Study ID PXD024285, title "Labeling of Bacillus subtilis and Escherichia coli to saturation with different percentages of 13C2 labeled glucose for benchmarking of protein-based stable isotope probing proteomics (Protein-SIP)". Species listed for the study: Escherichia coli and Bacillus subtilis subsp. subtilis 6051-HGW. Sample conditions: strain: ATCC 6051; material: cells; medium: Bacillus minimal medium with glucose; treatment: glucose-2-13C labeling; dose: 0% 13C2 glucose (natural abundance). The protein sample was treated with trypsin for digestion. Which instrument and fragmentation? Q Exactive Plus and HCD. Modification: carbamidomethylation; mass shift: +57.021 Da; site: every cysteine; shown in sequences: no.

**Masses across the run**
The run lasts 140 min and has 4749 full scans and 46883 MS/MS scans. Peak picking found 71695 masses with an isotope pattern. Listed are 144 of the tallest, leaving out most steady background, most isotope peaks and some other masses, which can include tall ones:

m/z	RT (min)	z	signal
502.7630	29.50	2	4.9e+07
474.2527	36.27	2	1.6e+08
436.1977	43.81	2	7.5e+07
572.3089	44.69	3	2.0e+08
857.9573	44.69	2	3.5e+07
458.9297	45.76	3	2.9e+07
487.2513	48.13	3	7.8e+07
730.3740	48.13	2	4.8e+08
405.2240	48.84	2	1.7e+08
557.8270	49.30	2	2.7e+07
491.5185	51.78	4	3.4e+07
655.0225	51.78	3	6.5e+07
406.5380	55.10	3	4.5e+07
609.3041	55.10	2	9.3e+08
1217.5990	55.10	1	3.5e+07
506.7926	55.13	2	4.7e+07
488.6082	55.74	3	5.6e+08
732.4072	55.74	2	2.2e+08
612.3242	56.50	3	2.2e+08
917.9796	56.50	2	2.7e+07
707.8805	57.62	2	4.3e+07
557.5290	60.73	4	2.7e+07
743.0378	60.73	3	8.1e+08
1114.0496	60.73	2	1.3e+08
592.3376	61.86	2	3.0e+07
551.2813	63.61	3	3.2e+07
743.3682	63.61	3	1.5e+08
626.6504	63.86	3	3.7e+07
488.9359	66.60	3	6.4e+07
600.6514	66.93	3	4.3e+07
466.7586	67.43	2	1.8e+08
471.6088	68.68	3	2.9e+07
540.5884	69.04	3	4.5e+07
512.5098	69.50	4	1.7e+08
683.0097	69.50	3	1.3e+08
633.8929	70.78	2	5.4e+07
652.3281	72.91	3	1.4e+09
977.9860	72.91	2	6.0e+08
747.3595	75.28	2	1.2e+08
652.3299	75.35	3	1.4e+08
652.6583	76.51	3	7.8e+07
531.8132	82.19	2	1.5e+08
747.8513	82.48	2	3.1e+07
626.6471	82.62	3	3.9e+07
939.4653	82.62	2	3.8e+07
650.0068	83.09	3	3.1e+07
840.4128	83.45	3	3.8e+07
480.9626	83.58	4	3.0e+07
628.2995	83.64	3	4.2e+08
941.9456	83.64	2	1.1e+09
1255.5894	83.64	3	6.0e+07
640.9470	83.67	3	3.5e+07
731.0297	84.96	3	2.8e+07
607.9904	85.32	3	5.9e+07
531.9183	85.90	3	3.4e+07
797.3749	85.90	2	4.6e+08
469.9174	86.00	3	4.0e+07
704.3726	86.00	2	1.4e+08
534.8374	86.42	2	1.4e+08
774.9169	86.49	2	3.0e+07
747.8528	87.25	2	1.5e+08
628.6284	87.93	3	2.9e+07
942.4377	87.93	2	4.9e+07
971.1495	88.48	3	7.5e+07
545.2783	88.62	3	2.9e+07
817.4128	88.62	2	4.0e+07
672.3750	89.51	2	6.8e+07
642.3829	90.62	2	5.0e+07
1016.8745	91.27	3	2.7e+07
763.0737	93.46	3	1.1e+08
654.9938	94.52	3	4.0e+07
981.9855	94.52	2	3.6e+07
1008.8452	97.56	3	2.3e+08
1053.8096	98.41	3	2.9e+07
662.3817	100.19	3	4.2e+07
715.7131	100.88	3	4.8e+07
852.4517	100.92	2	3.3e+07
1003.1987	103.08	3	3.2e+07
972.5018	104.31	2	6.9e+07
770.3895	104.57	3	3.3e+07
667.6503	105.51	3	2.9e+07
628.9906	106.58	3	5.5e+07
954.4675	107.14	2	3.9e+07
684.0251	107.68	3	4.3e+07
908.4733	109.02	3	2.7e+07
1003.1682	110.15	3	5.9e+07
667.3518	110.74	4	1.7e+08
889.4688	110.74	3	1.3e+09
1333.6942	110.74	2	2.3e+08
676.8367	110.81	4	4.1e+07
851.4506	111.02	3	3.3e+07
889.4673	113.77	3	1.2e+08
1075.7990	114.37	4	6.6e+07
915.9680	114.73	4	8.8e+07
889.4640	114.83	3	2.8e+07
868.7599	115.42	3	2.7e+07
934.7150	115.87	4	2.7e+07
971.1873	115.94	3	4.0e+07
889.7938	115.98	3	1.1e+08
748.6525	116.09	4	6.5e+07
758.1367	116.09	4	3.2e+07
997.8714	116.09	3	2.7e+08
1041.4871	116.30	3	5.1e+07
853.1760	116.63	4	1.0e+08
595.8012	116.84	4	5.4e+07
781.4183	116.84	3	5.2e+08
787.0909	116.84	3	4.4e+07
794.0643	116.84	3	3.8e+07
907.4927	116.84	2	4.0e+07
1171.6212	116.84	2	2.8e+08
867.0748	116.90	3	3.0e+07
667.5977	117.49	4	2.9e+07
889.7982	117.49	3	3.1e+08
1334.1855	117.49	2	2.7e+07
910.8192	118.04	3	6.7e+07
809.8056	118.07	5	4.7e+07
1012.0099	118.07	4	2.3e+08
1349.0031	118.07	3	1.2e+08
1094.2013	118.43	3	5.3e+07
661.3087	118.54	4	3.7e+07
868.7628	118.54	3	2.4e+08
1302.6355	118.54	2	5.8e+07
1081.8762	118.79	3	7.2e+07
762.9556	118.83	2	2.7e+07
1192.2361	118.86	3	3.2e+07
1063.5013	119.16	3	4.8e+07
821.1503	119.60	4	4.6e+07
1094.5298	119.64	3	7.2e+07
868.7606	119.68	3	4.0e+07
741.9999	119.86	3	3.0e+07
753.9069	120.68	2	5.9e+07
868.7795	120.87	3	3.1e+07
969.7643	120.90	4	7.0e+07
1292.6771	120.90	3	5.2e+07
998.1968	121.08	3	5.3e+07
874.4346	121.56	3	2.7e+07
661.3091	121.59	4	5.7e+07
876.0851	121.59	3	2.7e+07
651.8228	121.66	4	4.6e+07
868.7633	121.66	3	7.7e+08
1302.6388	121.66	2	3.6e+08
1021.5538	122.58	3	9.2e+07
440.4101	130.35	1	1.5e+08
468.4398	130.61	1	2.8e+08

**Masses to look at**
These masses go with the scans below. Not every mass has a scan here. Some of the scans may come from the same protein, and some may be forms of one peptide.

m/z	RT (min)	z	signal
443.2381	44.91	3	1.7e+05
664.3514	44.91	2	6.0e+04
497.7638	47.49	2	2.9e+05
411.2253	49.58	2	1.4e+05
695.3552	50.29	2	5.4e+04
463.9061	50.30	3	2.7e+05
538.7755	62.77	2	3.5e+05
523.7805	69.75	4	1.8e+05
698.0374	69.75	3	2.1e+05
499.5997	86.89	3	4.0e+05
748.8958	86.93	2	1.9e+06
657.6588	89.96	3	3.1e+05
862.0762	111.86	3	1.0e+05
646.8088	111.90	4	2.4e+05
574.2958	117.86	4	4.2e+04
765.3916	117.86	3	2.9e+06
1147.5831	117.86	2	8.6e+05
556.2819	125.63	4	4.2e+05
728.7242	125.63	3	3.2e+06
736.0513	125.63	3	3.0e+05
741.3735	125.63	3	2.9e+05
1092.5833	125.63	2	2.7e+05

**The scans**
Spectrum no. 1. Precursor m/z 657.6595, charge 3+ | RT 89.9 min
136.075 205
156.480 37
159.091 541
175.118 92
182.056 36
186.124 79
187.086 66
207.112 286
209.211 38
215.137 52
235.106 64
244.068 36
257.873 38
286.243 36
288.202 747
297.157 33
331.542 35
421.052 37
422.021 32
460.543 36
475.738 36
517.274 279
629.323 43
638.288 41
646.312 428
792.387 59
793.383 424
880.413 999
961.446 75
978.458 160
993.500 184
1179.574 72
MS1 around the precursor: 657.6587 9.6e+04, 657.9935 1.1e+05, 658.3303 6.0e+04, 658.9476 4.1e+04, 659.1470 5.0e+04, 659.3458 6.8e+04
Ion assignments: 175.118 (y1 +R), 288.202 (y2 +I), 517.274 (y4 +ND), 646.312 (y5 +E), 793.383 (y6 +F), 880.413 (y7 +S), 993.500 (y8 +L), 1179.574 (y9 +W), 186.124 (b2 +GK), 629.323 (b6), 792.387 (b7 +Y), 978.458 (b8 +W), 297.157 (b3-H2O), 961.446 (b8-NH3), 207.112 (internal SF-CO), 235.106 (internal SF), 136.075 (imm Y), 159.091 (imm W)
Match: GKELNSYWLSFENDIR (99%)
Protein: Iron uptake system component EfeM (efeM, P39596)

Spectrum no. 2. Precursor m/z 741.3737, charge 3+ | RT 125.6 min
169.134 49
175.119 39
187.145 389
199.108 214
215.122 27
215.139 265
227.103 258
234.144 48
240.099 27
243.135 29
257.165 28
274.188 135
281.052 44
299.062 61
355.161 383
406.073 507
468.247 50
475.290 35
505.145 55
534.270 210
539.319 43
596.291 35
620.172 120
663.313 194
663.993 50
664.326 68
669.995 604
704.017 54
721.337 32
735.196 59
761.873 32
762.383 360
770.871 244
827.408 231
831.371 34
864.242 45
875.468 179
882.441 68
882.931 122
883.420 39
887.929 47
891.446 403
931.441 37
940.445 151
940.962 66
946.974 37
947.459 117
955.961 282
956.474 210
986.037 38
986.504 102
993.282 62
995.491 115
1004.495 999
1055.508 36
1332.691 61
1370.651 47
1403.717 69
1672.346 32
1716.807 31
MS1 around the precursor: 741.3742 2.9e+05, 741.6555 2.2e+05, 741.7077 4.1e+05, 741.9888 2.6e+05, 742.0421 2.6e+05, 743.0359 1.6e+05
Ion assignments: 234.144 (y2 +SK), 475.290 (y5 +AGI), 1370.651 (y13), 721.337 (y14++ +A), 770.871 (y15++ +V), 827.408 (y16++ +I), 891.446 (y17++ +Q), 955.961 (y18++ +E), 1004.495 (y19++ +P), 669.995 (y19+++), 215.139 (b2 +LT), 761.873 (y15-H2O++), 882.441 (y17-H2O++), 882.931 (y17-NH3++), 946.974 (y18-H2O++), 947.459 (y18-NH3++), 995.491 (y19-H2O++), 187.145 (a2), 199.108 (internal TP), 227.103 (internal PE), 355.161 (internal PEQ), 468.247 (internal PEQI)
Match: LTPEQIVAGAMELLNEAGISK with a calcium ion in place of two protons (+37.947 Da); the site is not settled (30%); alternatively anything else (70%)
Protein: Iron uptake system component EfeM (efeM, P39596), if the peptide is right

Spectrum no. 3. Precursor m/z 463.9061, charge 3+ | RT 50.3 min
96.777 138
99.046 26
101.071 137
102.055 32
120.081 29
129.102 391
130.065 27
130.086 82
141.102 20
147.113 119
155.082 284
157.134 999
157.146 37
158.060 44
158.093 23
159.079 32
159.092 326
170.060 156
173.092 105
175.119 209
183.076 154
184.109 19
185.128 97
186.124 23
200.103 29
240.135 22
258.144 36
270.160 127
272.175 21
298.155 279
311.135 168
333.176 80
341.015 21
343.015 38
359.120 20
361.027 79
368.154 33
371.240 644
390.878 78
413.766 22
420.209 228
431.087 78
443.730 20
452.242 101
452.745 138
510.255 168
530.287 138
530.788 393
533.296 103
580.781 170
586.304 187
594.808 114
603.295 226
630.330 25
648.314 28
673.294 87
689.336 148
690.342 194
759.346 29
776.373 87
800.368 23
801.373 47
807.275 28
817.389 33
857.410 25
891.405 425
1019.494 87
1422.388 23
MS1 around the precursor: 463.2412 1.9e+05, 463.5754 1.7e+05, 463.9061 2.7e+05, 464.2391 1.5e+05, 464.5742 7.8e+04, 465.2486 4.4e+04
Ion assignments: 147.113 (y1 +K), 333.176 (y3 +GE), 420.209 (y4 +S), 533.296 (y5 +I), 648.314 (y6 +D), 776.373 (y7 +Q), 891.405 (y8 +D), 1019.494 (y9 +K), 510.255 (y9++), 603.295 (y10++ +W), 185.128 (b2 +AI), 857.410 (b7), 129.102 (y1-H2O), 130.086 (y1-NH3), 258.144 (y2-H2O), 759.346 (y7-NH3), 157.134 (a2), 359.120 (internal DQD), 101.071 (imm Q), 102.055 (imm E), 159.092 (imm W)
Match: AIWKDQDISGEK (99%)
Protein: Iron uptake system component EfeM (efeM, P39596)

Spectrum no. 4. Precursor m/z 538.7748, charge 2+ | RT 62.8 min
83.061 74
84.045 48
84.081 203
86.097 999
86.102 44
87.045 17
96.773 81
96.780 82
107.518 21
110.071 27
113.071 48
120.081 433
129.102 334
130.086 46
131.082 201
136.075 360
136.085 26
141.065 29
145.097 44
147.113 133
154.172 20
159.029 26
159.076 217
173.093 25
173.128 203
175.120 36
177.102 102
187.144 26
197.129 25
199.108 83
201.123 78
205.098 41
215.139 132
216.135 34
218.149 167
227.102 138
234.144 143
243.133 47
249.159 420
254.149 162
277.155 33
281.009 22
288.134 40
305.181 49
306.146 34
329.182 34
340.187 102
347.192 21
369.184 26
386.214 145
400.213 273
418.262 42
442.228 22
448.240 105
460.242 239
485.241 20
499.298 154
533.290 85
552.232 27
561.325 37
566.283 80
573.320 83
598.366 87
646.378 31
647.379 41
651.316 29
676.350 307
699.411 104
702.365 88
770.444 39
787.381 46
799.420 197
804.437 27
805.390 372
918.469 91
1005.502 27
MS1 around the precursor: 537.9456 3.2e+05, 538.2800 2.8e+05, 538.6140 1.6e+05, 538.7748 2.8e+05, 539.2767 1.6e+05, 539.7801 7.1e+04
Ion assignments: 147.113 (y1 +K), 218.149 (y2 +A), 347.192 (y3 +E), 448.240 (y4 +T), 561.325 (y5 +L), 676.350 (y6 +D), 805.390 (y7 +E), 918.469 (y8 +L), 1005.502 (y9 +S), 159.076 (b2 +AS), 129.102 (y1-H2O), 130.086 (y1-NH3), 201.123 (y2-NH3), 329.182 (y3-H2O), 787.381 (y7-H2O), 141.065 (b2-H2O), 254.149 (b3-H2O), 131.082 (a2), 84.045 (imm E-H2O), 84.081 (imm K-NH3), 86.097 (imm L/I)
Match: ASLEDLTEAK (99%)
Protein: Iron uptake system component EfeM (efeM, P39596)
Likely also present: SKDATFASGTLDLSAK, charge 3, m/z 537.95; its peaks: 216.135 (b2), 305.181 (y3), 418.262 (y4), 533.290 (y5), 646.378 (y6)

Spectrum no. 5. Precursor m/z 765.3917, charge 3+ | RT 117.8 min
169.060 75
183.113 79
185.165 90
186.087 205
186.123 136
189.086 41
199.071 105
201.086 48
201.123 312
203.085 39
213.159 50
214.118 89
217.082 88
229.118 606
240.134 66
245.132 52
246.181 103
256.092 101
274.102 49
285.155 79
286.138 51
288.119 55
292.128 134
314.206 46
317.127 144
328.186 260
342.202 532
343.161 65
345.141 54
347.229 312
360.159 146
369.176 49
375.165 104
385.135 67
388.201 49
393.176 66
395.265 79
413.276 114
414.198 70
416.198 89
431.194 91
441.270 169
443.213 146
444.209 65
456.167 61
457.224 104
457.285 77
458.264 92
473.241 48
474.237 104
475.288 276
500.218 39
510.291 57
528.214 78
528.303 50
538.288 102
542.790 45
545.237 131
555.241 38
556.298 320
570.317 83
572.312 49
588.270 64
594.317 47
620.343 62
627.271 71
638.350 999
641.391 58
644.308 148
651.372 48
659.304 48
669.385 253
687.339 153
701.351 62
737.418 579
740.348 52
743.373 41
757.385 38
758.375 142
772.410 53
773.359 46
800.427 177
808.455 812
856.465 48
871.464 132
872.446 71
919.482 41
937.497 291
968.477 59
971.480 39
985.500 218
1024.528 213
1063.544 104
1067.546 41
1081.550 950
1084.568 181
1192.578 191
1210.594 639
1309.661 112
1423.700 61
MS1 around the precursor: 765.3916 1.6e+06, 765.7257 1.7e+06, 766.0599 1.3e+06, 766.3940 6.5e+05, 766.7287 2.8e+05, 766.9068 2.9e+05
Ion assignments: 246.181 (y2 +VK), 347.229 (y3 +T), 475.288 (y4 +Q), 638.350 (y5 +Y), 737.418 (y6 +V), 808.455 (y7 +A), 937.497 (y8 +E), 1024.528 (y9 +S), 1081.550 (y10 +G), 1210.594 (y11 +E), 1309.661 (y12 +V), 1423.700 (y13 +N), 229.118 (b2 +ID), 342.202 (b3 +L), 441.270 (b4 +V), 556.298 (b5 +D), 669.385 (b6 +L), 800.427 (b7 +M), 871.464 (b8 +A), 985.500 (b9 +N), 1084.568 (b10 +V), 458.264 (y4-NH3), 620.343 (y5-H2O), 919.482 (y8-H2O), 1063.544 (y10-H2O), 1192.578 (y11-H2O), 538.288 (b5-H2O), 651.372 (b6-H2O), 968.477 (b9-NH3), 1067.546 (b10-NH3), 201.123 (a2), 314.206 (a3), 413.276 (a4), 528.303 (a5), 185.165 (internal LV-CO), 186.087 (internal AN), 186.123 (internal NV-CO), 189.086 (internal SE-CO), 199.071 (internal SE-H2O), 201.086 (internal EA), 203.085 (internal MA), 213.159 (internal LV), 214.118 (internal NV), 217.082 (internal SE), 245.132 (internal LM), 256.092 (internal EGS-H2O), 274.102 (internal EGS), 285.155 (internal ANV), 286.138 (internal VEG), 288.119 (internal SEA), 292.128 (internal YQ), 317.127 (internal MAN), 328.186 (internal DLV), 343.161 (internal NVE), 345.141 (internal GSEA), 360.159 (internal DLM), 375.165 (internal YQT-H2O), 393.176 (internal YQT), 414.198 (internal ANVE), 416.198 (internal MANV), 431.194 (internal DLMA), 443.213 (internal DLVD)
Match: IDLVDLMANVEGSEAVYQTVK (99%)
Protein: Iron uptake system component EfeM (efeM, P39596)

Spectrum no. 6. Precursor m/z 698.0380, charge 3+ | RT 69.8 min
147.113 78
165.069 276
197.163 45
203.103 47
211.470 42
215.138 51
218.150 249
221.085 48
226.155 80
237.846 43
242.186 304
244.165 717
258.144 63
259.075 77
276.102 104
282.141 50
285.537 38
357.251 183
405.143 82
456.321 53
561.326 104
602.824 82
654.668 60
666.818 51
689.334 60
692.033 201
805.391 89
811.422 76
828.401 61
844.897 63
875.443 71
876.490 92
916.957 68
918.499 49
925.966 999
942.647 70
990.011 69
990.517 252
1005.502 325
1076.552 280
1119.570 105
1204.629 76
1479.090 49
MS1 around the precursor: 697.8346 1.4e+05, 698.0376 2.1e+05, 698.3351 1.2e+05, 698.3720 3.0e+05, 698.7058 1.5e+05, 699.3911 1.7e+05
Relative to scan 4, the neutral mass is about 1015.56 Da heavier. Recurring here: that scan's y1, y2, y5, y7 and y9.
Ion assignments: 147.113 (y1 +K), 218.150 (y2 +A), 561.326 (y5 +LTE), 805.391 (y7 +ED), 1005.502 (y9 +SL), 1076.552 (y10 +A), 1204.629 (y11 +K), 602.824 (y11++), 875.443 (y16++), 925.966 (y17++ +T), 990.011 (y18++ +K), 242.186 (b2 +IK), 916.957 (y17-H2O++), 692.033 (prec-H2O+++), 215.138 (internal LT)
Match: IKTESESLKASLEDLTEAK (99%)
Protein: Iron uptake system component EfeM (efeM, P39596)

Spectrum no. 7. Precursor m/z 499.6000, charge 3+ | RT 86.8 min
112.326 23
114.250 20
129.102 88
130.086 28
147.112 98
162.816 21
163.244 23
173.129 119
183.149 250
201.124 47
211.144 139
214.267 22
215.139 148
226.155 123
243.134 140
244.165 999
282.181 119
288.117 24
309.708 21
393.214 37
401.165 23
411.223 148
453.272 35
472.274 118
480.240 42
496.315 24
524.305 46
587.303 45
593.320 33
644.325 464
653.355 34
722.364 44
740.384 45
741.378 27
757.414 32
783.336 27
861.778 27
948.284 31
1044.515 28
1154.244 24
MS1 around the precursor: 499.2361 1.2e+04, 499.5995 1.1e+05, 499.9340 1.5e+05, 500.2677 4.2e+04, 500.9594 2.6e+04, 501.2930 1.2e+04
Ion assignments: 147.112 (y1 +K), 244.165 (y2 +P), 472.274 (y4 +LD), 587.303 (y5 +D), 644.325 (y6 +G), 757.414 (y7 +L), 1044.515 (y10 +AES), 243.134 (b2 +IE), 453.272 (b4 +PI), 524.305 (b5 +A), 653.355 (b6 +E), 740.384 (b7 +S), 129.102 (y1-H2O), 130.086 (y1-NH3), 226.155 (y2-H2O), 722.364 (b7-H2O), 215.139 (a2), 496.315 (a5), 173.129 (internal SL-CO), 183.149 (internal PI-CO), 201.124 (internal SL), 211.144 (internal PI), 282.181 (internal PIA), 288.117 (internal AES), 401.165 (internal GDLD), 411.223 (internal EPIA)
Match: IEPIAESLGDLDPK (99%)
Protein: Iron uptake system component EfeM (efeM, P39596)

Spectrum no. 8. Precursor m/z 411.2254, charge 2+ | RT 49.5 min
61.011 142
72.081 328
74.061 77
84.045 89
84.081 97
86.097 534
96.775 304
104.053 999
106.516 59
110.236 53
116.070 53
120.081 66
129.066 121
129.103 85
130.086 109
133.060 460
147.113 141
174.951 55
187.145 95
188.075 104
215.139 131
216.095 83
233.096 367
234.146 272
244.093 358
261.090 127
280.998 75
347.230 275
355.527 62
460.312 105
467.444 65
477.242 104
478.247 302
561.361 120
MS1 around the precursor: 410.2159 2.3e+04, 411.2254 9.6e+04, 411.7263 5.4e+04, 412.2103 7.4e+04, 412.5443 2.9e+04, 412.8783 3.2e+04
Ion assignments: 147.113 (y1 +K), 234.146 (y2 +S), 347.230 (y3 +I), 460.312 (y4 +I), 561.361 (y5 +T), 261.090 (b2 +ME), 129.103 (y1-H2O), 130.086 (y1-NH3), 233.096 (a2), 187.145 (internal TI-CO), 215.139 (internal TI), 74.061 (imm T), 84.045 (imm E-H2O), 84.081 (imm K-NH3), 86.097 (imm L/I), 104.053 (imm M)
Match: METIISK (99%)
Protein: Iron uptake system component EfeM (efeM, P39596)

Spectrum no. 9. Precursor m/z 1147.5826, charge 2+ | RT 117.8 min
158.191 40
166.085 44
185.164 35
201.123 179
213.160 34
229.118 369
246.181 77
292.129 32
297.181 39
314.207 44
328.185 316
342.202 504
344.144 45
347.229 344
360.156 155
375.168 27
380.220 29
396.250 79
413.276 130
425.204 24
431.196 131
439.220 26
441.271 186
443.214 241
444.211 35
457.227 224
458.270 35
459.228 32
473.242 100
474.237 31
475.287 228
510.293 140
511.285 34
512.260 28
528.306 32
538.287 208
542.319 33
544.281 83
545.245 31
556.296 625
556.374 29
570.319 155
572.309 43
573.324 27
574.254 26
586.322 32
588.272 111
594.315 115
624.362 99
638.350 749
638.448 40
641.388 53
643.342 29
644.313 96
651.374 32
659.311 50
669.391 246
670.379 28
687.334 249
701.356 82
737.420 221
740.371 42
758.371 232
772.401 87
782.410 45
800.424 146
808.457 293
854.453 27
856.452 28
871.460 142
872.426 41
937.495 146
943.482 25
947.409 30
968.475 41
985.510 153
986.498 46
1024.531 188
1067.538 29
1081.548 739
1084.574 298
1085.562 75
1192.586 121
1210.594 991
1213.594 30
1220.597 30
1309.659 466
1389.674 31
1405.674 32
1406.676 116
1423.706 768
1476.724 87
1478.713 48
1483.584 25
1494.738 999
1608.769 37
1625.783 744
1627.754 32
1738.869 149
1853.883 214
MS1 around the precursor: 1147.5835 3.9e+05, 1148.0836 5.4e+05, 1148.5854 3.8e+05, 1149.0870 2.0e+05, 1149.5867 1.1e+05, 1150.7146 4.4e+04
The same neutral mass as scan 5, at another charge and at about the same time. Shared peaks include that scan's y6, y7, y8, y9, y10, y11, y12 and y13.
Ion assignments: 246.181 (y2 +VK), 347.229 (y3 +T), 475.287 (y4 +Q), 638.350 (y5 +Y), 737.420 (y6 +V), 808.457 (y7 +A), 937.495 (y8 +E), 1024.531 (y9 +S), 1081.548 (y10 +G), 1210.594 (y11 +E), 1309.659 (y12 +V), 1423.706 (y13 +N), 1494.738 (y14 +A), 1625.783 (y15 +M), 1738.869 (y16 +L), 1853.883 (y17 +D), 229.118 (b2 +ID), 342.202 (b3 +L), 441.271 (b4 +V), 556.296 (b5 +D), 800.424 (b7 +LM), 871.460 (b8 +A), 985.510 (b9 +N), 1084.574 (b10 +V), 1192.586 (y11-H2O), 1406.676 (y13-NH3), 1476.724 (y14-H2O), 1608.769 (y15-NH3), 538.287 (b5-H2O), 651.374 (b6-H2O), 782.410 (b7-H2O), 968.475 (b9-NH3), 1067.538 (b10-NH3), 201.123 (a2), 314.207 (a3), 413.276 (a4), 528.306 (a5), 185.164 (internal LV-CO), 213.160 (internal LV), 292.129 (internal YQ), 328.185 (internal DLV), 360.156 (internal DLM), 431.196 (internal DLMA), 443.214 (internal DLVD), 459.228 (internal VDLM)
Match: IDLVDLMANVEGSEAVYQTVK (99%)
Protein: Iron uptake system component EfeM (efeM, P39596)

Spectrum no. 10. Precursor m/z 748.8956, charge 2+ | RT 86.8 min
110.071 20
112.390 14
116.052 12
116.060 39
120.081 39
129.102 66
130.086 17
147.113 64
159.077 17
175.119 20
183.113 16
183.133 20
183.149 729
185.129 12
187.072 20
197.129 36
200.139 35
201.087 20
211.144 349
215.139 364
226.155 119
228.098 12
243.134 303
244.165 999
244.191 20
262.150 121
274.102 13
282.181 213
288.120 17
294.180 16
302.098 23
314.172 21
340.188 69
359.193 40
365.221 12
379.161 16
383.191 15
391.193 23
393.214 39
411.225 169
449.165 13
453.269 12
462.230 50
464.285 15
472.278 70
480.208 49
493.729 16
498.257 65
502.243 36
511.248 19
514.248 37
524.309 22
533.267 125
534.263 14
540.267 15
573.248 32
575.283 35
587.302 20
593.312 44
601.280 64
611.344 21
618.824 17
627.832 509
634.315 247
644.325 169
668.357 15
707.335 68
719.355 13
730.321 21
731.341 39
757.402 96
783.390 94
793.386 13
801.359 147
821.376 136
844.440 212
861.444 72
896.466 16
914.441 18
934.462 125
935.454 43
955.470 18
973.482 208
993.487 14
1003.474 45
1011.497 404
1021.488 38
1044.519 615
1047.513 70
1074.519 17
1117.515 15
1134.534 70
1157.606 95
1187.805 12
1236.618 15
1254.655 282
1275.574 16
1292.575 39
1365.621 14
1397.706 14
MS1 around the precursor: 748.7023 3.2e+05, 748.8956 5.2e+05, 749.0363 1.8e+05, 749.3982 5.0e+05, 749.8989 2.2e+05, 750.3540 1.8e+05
Same neutral mass as scan 7, at another charge and at about the same time. Shared peaks include scan 7's b5, y1, y2, y4, y5, y6, y7 and y10.
Ion assignments: 147.113 (y1 +K), 244.165 (y2 +P), 359.193 (y3 +D), 472.278 (y4 +L), 587.302 (y5 +D), 644.325 (y6 +G), 757.402 (y7 +L), 844.440 (y8 +S), 973.482 (y9 +E), 1044.519 (y10 +A), 1157.606 (y11 +I), 1254.655 (y12 +P), 627.832 (y12++), 243.134 (b2 +IE), 340.188 (b3 +P), 453.269 (b4 +I), 524.309 (b5 +A), 129.102 (y1-H2O), 130.086 (y1-NH3), 226.155 (y2-H2O), 955.470 (y9-H2O), 514.248 (y10-NH3++), 618.824 (y12-H2O++), 215.139 (a2), 183.149 (internal PI-CO), 185.129 (internal IA), 201.087 (internal AE), 211.144 (internal PI), 282.181 (internal PIA), 288.120 (internal AES), 314.172 (internal IAE), 411.225 (internal EPIA), 498.257 (internal PIAES), 611.344 (internal PIAESL)
Match: IEPIAESLGDLDPK (99%)
Protein: Iron uptake system component EfeM (efeM, P39596)

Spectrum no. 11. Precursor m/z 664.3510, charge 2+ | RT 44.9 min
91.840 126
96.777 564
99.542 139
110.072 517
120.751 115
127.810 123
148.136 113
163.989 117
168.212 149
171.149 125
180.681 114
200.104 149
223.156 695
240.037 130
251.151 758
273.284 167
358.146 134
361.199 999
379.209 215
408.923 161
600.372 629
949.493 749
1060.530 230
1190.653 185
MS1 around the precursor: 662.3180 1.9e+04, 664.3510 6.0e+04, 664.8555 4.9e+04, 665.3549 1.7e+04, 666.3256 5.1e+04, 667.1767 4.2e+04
Ion assignments: 949.493 (y8), 1190.653 (y10 +LQ), 251.151 (b2 +HL), 379.209 (b3 +Q), 1060.530 (y9-NH3), 361.199 (b3-H2O), 223.156 (a2), 200.104 (internal AQ), 110.072 (imm H)
Match: HLQPIYTEAQK (90%)
Protein: Iron uptake system component EfeM (efeM, P39596)

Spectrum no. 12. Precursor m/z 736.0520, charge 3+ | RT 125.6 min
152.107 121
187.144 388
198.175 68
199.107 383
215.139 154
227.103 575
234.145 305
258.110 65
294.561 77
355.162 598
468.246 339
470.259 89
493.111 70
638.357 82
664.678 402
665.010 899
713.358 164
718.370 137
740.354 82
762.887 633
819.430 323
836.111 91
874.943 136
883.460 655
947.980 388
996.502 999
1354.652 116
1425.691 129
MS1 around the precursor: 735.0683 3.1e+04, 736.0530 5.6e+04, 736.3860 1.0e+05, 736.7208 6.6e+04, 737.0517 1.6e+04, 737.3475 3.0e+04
Ion assignments: 234.145 (y2 +SK), 718.370 (y7), 1354.652 (y13), 1425.691 (y14 +A), 713.358 (y14++), 762.887 (y15++ +V), 819.430 (y16++ +I), 883.460 (y17++ +Q), 947.980 (y18++ +E), 996.502 (y19++ +P), 215.139 (b2 +LT), 874.943 (y17-NH3++), 187.144 (a2), 199.107 (internal TP), 227.103 (internal PE), 258.110 (internal EQ), 355.162 (internal PEQ), 468.246 (internal PEQI), 470.259 (internal EQIV)
Match: LTPEQIVAGAMELLNEAGISK, carrying a sodium ion in place of a proton (+21.982 Da) at an undetermined site (40%); alternatively anything else (60%)
Protein: Iron uptake system component EfeM (efeM, P39596), if the peptide is right

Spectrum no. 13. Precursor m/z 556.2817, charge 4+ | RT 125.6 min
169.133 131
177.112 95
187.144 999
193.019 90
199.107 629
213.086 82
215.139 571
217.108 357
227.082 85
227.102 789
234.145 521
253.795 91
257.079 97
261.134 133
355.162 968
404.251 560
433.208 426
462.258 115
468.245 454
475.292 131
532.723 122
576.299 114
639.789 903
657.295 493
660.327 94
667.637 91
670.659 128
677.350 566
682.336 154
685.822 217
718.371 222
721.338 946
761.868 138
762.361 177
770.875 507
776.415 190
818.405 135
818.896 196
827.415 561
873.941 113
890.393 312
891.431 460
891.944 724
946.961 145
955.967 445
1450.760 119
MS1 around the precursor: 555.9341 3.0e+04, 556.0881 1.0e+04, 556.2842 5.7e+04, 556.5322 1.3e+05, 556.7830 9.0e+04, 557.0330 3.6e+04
Ion assignments: 234.145 (y2 +SK), 404.251 (y4 +GI), 475.292 (y5 +A), 718.371 (y7 +NE), 685.822 (y13++), 721.338 (y14++ +A), 770.875 (y15++ +V), 827.415 (y16++ +I), 891.431 (y17++ +Q), 955.967 (y18++ +E), 215.139 (b2 +LT), 761.868 (y15-H2O++), 762.361 (y15-NH3++), 818.405 (y16-H2O++), 818.896 (y16-NH3++), 946.961 (y18-H2O++), 187.144 (a2), 199.107 (internal TP), 227.102 (internal PE), 355.162 (internal PEQ), 468.245 (internal PEQI)
Match: LTPEQIVAGAMELLNEAGISK with a calcium ion in place of two protons (+37.947 Da); the site is not settled (90%)
Protein: Iron uptake system component EfeM (efeM, P39596)

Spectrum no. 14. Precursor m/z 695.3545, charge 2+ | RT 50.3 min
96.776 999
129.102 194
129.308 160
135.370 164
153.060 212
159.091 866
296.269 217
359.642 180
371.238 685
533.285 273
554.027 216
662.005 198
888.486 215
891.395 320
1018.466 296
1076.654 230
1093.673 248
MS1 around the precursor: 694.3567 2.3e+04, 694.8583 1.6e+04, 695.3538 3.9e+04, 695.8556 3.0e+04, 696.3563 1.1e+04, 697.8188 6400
Ion assignments: 533.285 (y5), 891.395 (y8 +DQD), 129.102 (y1-H2O), 159.091 (imm W)
Match: AIWKDQDISGEK (60%); alternatively anything else (40%)
Protein: Iron uptake system component EfeM (efeM, P39596), if the peptide is right

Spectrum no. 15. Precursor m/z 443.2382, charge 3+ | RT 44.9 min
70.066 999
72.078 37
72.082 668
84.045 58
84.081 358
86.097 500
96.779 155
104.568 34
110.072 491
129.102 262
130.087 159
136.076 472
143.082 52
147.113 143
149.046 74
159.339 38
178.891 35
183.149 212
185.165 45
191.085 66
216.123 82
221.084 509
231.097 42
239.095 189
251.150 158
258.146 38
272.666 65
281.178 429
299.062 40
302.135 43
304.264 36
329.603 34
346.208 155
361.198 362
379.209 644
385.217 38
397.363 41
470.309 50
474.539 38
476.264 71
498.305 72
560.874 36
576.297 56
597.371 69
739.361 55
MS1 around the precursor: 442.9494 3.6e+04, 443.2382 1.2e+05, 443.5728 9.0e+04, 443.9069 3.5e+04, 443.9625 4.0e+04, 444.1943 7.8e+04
Ion assignments: 147.113 (y1 +K), 346.208 (y3 +AQ), 576.297 (y5 +TE), 739.361 (y6 +Y), 251.150 (b2 +HL), 379.209 (b3 +Q), 476.264 (b4 +P), 129.102 (y1-H2O), 130.087 (y1-NH3), 258.146 (y2-NH3), 361.198 (b3-H2O), 231.097 (internal TE), 302.135 (internal TEA), 70.066 (imm P), 84.045 (imm E-H2O), 84.081 (imm K-NH3), 86.097 (imm L/I), 110.072 (imm H), 136.076 (imm Y)
Match: HLQPIYTEAQK (99%)
Protein: Iron uptake system component EfeM (efeM, P39596)

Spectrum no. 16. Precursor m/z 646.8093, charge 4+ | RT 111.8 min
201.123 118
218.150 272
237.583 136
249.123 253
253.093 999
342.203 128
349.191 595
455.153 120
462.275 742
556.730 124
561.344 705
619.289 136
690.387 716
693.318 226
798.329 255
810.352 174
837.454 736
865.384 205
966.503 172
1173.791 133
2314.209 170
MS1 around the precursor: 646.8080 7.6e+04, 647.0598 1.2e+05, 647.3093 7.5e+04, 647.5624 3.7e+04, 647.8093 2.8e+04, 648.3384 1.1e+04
Ion assignments: 218.150 (y2 +AK), 349.191 (y3 +M), 462.275 (y4 +L), 561.344 (y5 +V), 690.387 (y6 +E), 837.454 (y7 +F), 966.503 (y8 +E), 253.093 (b2 +DH), 455.153 (b4 +SD), 798.329 (b7 +LTE), 201.123 (y2-NH3), 619.289 (b11-H2O++), 865.384 (b15-H2O++), 342.203 (internal EVL)
Match: DHSDLTEKLDTEFSEFEVLMAK (90%)
Protein: Iron uptake system component EfeM (efeM, P39596)

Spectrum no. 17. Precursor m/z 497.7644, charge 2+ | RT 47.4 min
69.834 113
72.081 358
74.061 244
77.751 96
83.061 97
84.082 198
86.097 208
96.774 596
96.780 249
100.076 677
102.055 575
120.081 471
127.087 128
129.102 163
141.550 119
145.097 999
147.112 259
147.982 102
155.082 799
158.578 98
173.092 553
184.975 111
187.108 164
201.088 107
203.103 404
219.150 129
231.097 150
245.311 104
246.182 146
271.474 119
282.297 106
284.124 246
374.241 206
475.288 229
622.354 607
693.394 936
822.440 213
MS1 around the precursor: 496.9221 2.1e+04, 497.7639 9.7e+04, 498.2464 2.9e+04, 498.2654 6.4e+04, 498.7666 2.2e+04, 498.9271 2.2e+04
Ion assignments: 147.112 (y1 +K), 246.182 (y2 +V), 374.241 (y4 +GA), 475.288 (y5 +T), 622.354 (y6 +F), 693.394 (y7 +A), 822.440 (y8 +E), 173.092 (b2 +AT), 129.102 (y1-H2O), 155.082 (b2-H2O), 284.124 (b3-H2O), 145.097 (a2), 201.088 (internal EA), 203.103 (internal TE-CO), 231.097 (internal TE), 72.081 (imm V), 74.061 (imm T), 84.082 (imm K-NH3), 102.055 (imm E), 120.081 (imm F)
Match: ATEAFTGAVK (99%)
Protein: Iron uptake system component EfeM (efeM, P39596)

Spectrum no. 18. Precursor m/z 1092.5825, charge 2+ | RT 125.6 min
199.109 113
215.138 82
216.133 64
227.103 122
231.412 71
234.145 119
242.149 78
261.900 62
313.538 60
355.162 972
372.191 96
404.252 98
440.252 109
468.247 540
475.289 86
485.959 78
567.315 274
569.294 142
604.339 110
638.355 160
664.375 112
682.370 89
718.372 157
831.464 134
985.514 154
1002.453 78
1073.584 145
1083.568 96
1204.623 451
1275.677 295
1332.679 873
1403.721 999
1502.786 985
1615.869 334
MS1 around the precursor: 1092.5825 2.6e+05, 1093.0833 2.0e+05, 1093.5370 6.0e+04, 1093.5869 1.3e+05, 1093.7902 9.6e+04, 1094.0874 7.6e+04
Against scan 13, this peptide measures about 37.95 Da lighter. Recurring here: scan 13's b2, y2, y4, y5 and y7.
Ion assignments: 234.145 (y2 +SK), 404.252 (y4 +GI), 475.289 (y5 +A), 604.339 (y6 +E), 718.372 (y7 +N), 831.464 (y8 +L), 1073.584 (y10 +EL), 1204.623 (y11 +M), 1275.677 (y12 +A), 1332.679 (y13 +G), 1403.721 (y14 +A), 1502.786 (y15 +V), 1615.869 (y16 +I), 985.514 (y19++ +PEQ), 215.138 (b2 +LT), 569.294 (b5 +PEQ), 682.370 (b6 +I), 216.133 (y2-H2O), 664.375 (b6-H2O), 1083.568 (prec-H2O++), 199.109 (internal TP), 227.103 (internal PE), 242.149 (internal QI), 355.162 (internal PEQ), 468.247 (internal PEQI), 567.315 (internal PEQIV), 638.355 (internal PEQIVA)
Match: LTPEQIVAGAMELLNEAGISK (99%)
Protein: Iron uptake system component EfeM (efeM, P39596)

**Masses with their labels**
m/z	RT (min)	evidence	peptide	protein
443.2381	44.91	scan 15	HLQPIYTEAQK	efeM
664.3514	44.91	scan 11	HLQPIYTEAQK	efeM
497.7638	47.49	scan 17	ATEAFTGAVK	efeM
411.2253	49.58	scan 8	METIISK	efeM
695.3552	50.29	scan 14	AIWKDQDISGEK (uncertain)	efeM, if the peptide is right
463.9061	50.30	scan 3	AIWKDQDISGEK	efeM
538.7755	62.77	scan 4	ASLEDLTEAK	efeM
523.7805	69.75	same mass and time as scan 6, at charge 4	IKTESESLKASLEDLTEAK	efeM
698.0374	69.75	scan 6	IKTESESLKASLEDLTEAK	efeM
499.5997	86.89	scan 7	IEPIAESLGDLDPK	efeM
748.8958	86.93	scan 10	IEPIAESLGDLDPK	efeM
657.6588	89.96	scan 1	GKELNSYWLSFENDIR	efeM
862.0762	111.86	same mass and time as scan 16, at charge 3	DHSDLTEKLDTEFSEFEVLMAK	efeM
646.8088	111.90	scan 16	DHSDLTEKLDTEFSEFEVLMAK	efeM
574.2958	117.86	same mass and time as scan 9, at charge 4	IDLVDLMANVEGSEAVYQTVK	efeM
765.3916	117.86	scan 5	IDLVDLMANVEGSEAVYQTVK	efeM
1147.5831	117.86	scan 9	IDLVDLMANVEGSEAVYQTVK	efeM
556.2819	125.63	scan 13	LTPEQIVAGAMELLNEAGISK + a calcium ion in place of two protons (+37.947 Da) (site open)	efeM
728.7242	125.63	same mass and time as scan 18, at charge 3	LTPEQIVAGAMELLNEAGISK	efeM
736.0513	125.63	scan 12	LTPEQIVAGAMELLNEAGISK plus a sodium ion in place of a proton (+21.982 Da), site not determined (only a guess)	efeM, if the peptide is right
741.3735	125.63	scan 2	LTPEQIVAGAMELLNEAGISK with a calcium ion in place of two protons (+37.947 Da) (unlocalised) (only a guess)	efeM, if the peptide is right
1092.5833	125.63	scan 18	LTPEQIVAGAMELLNEAGISK	efeM

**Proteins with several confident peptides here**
- Scans 1, 3, 4, 5, 6, 7, 8, 9, 10, 11, 13, 15, 16, 17 and 18: 11 peptides of Iron uptake system component EfeM (efeM, P39596). These scans cover residues 50-56, 73-88, 101-111, 119-137, 168-177, 198-211, 234-245, 267-287, 298-318 and 324-345 of its 385 residues. Scans 2, 12 and 14 may belong here too.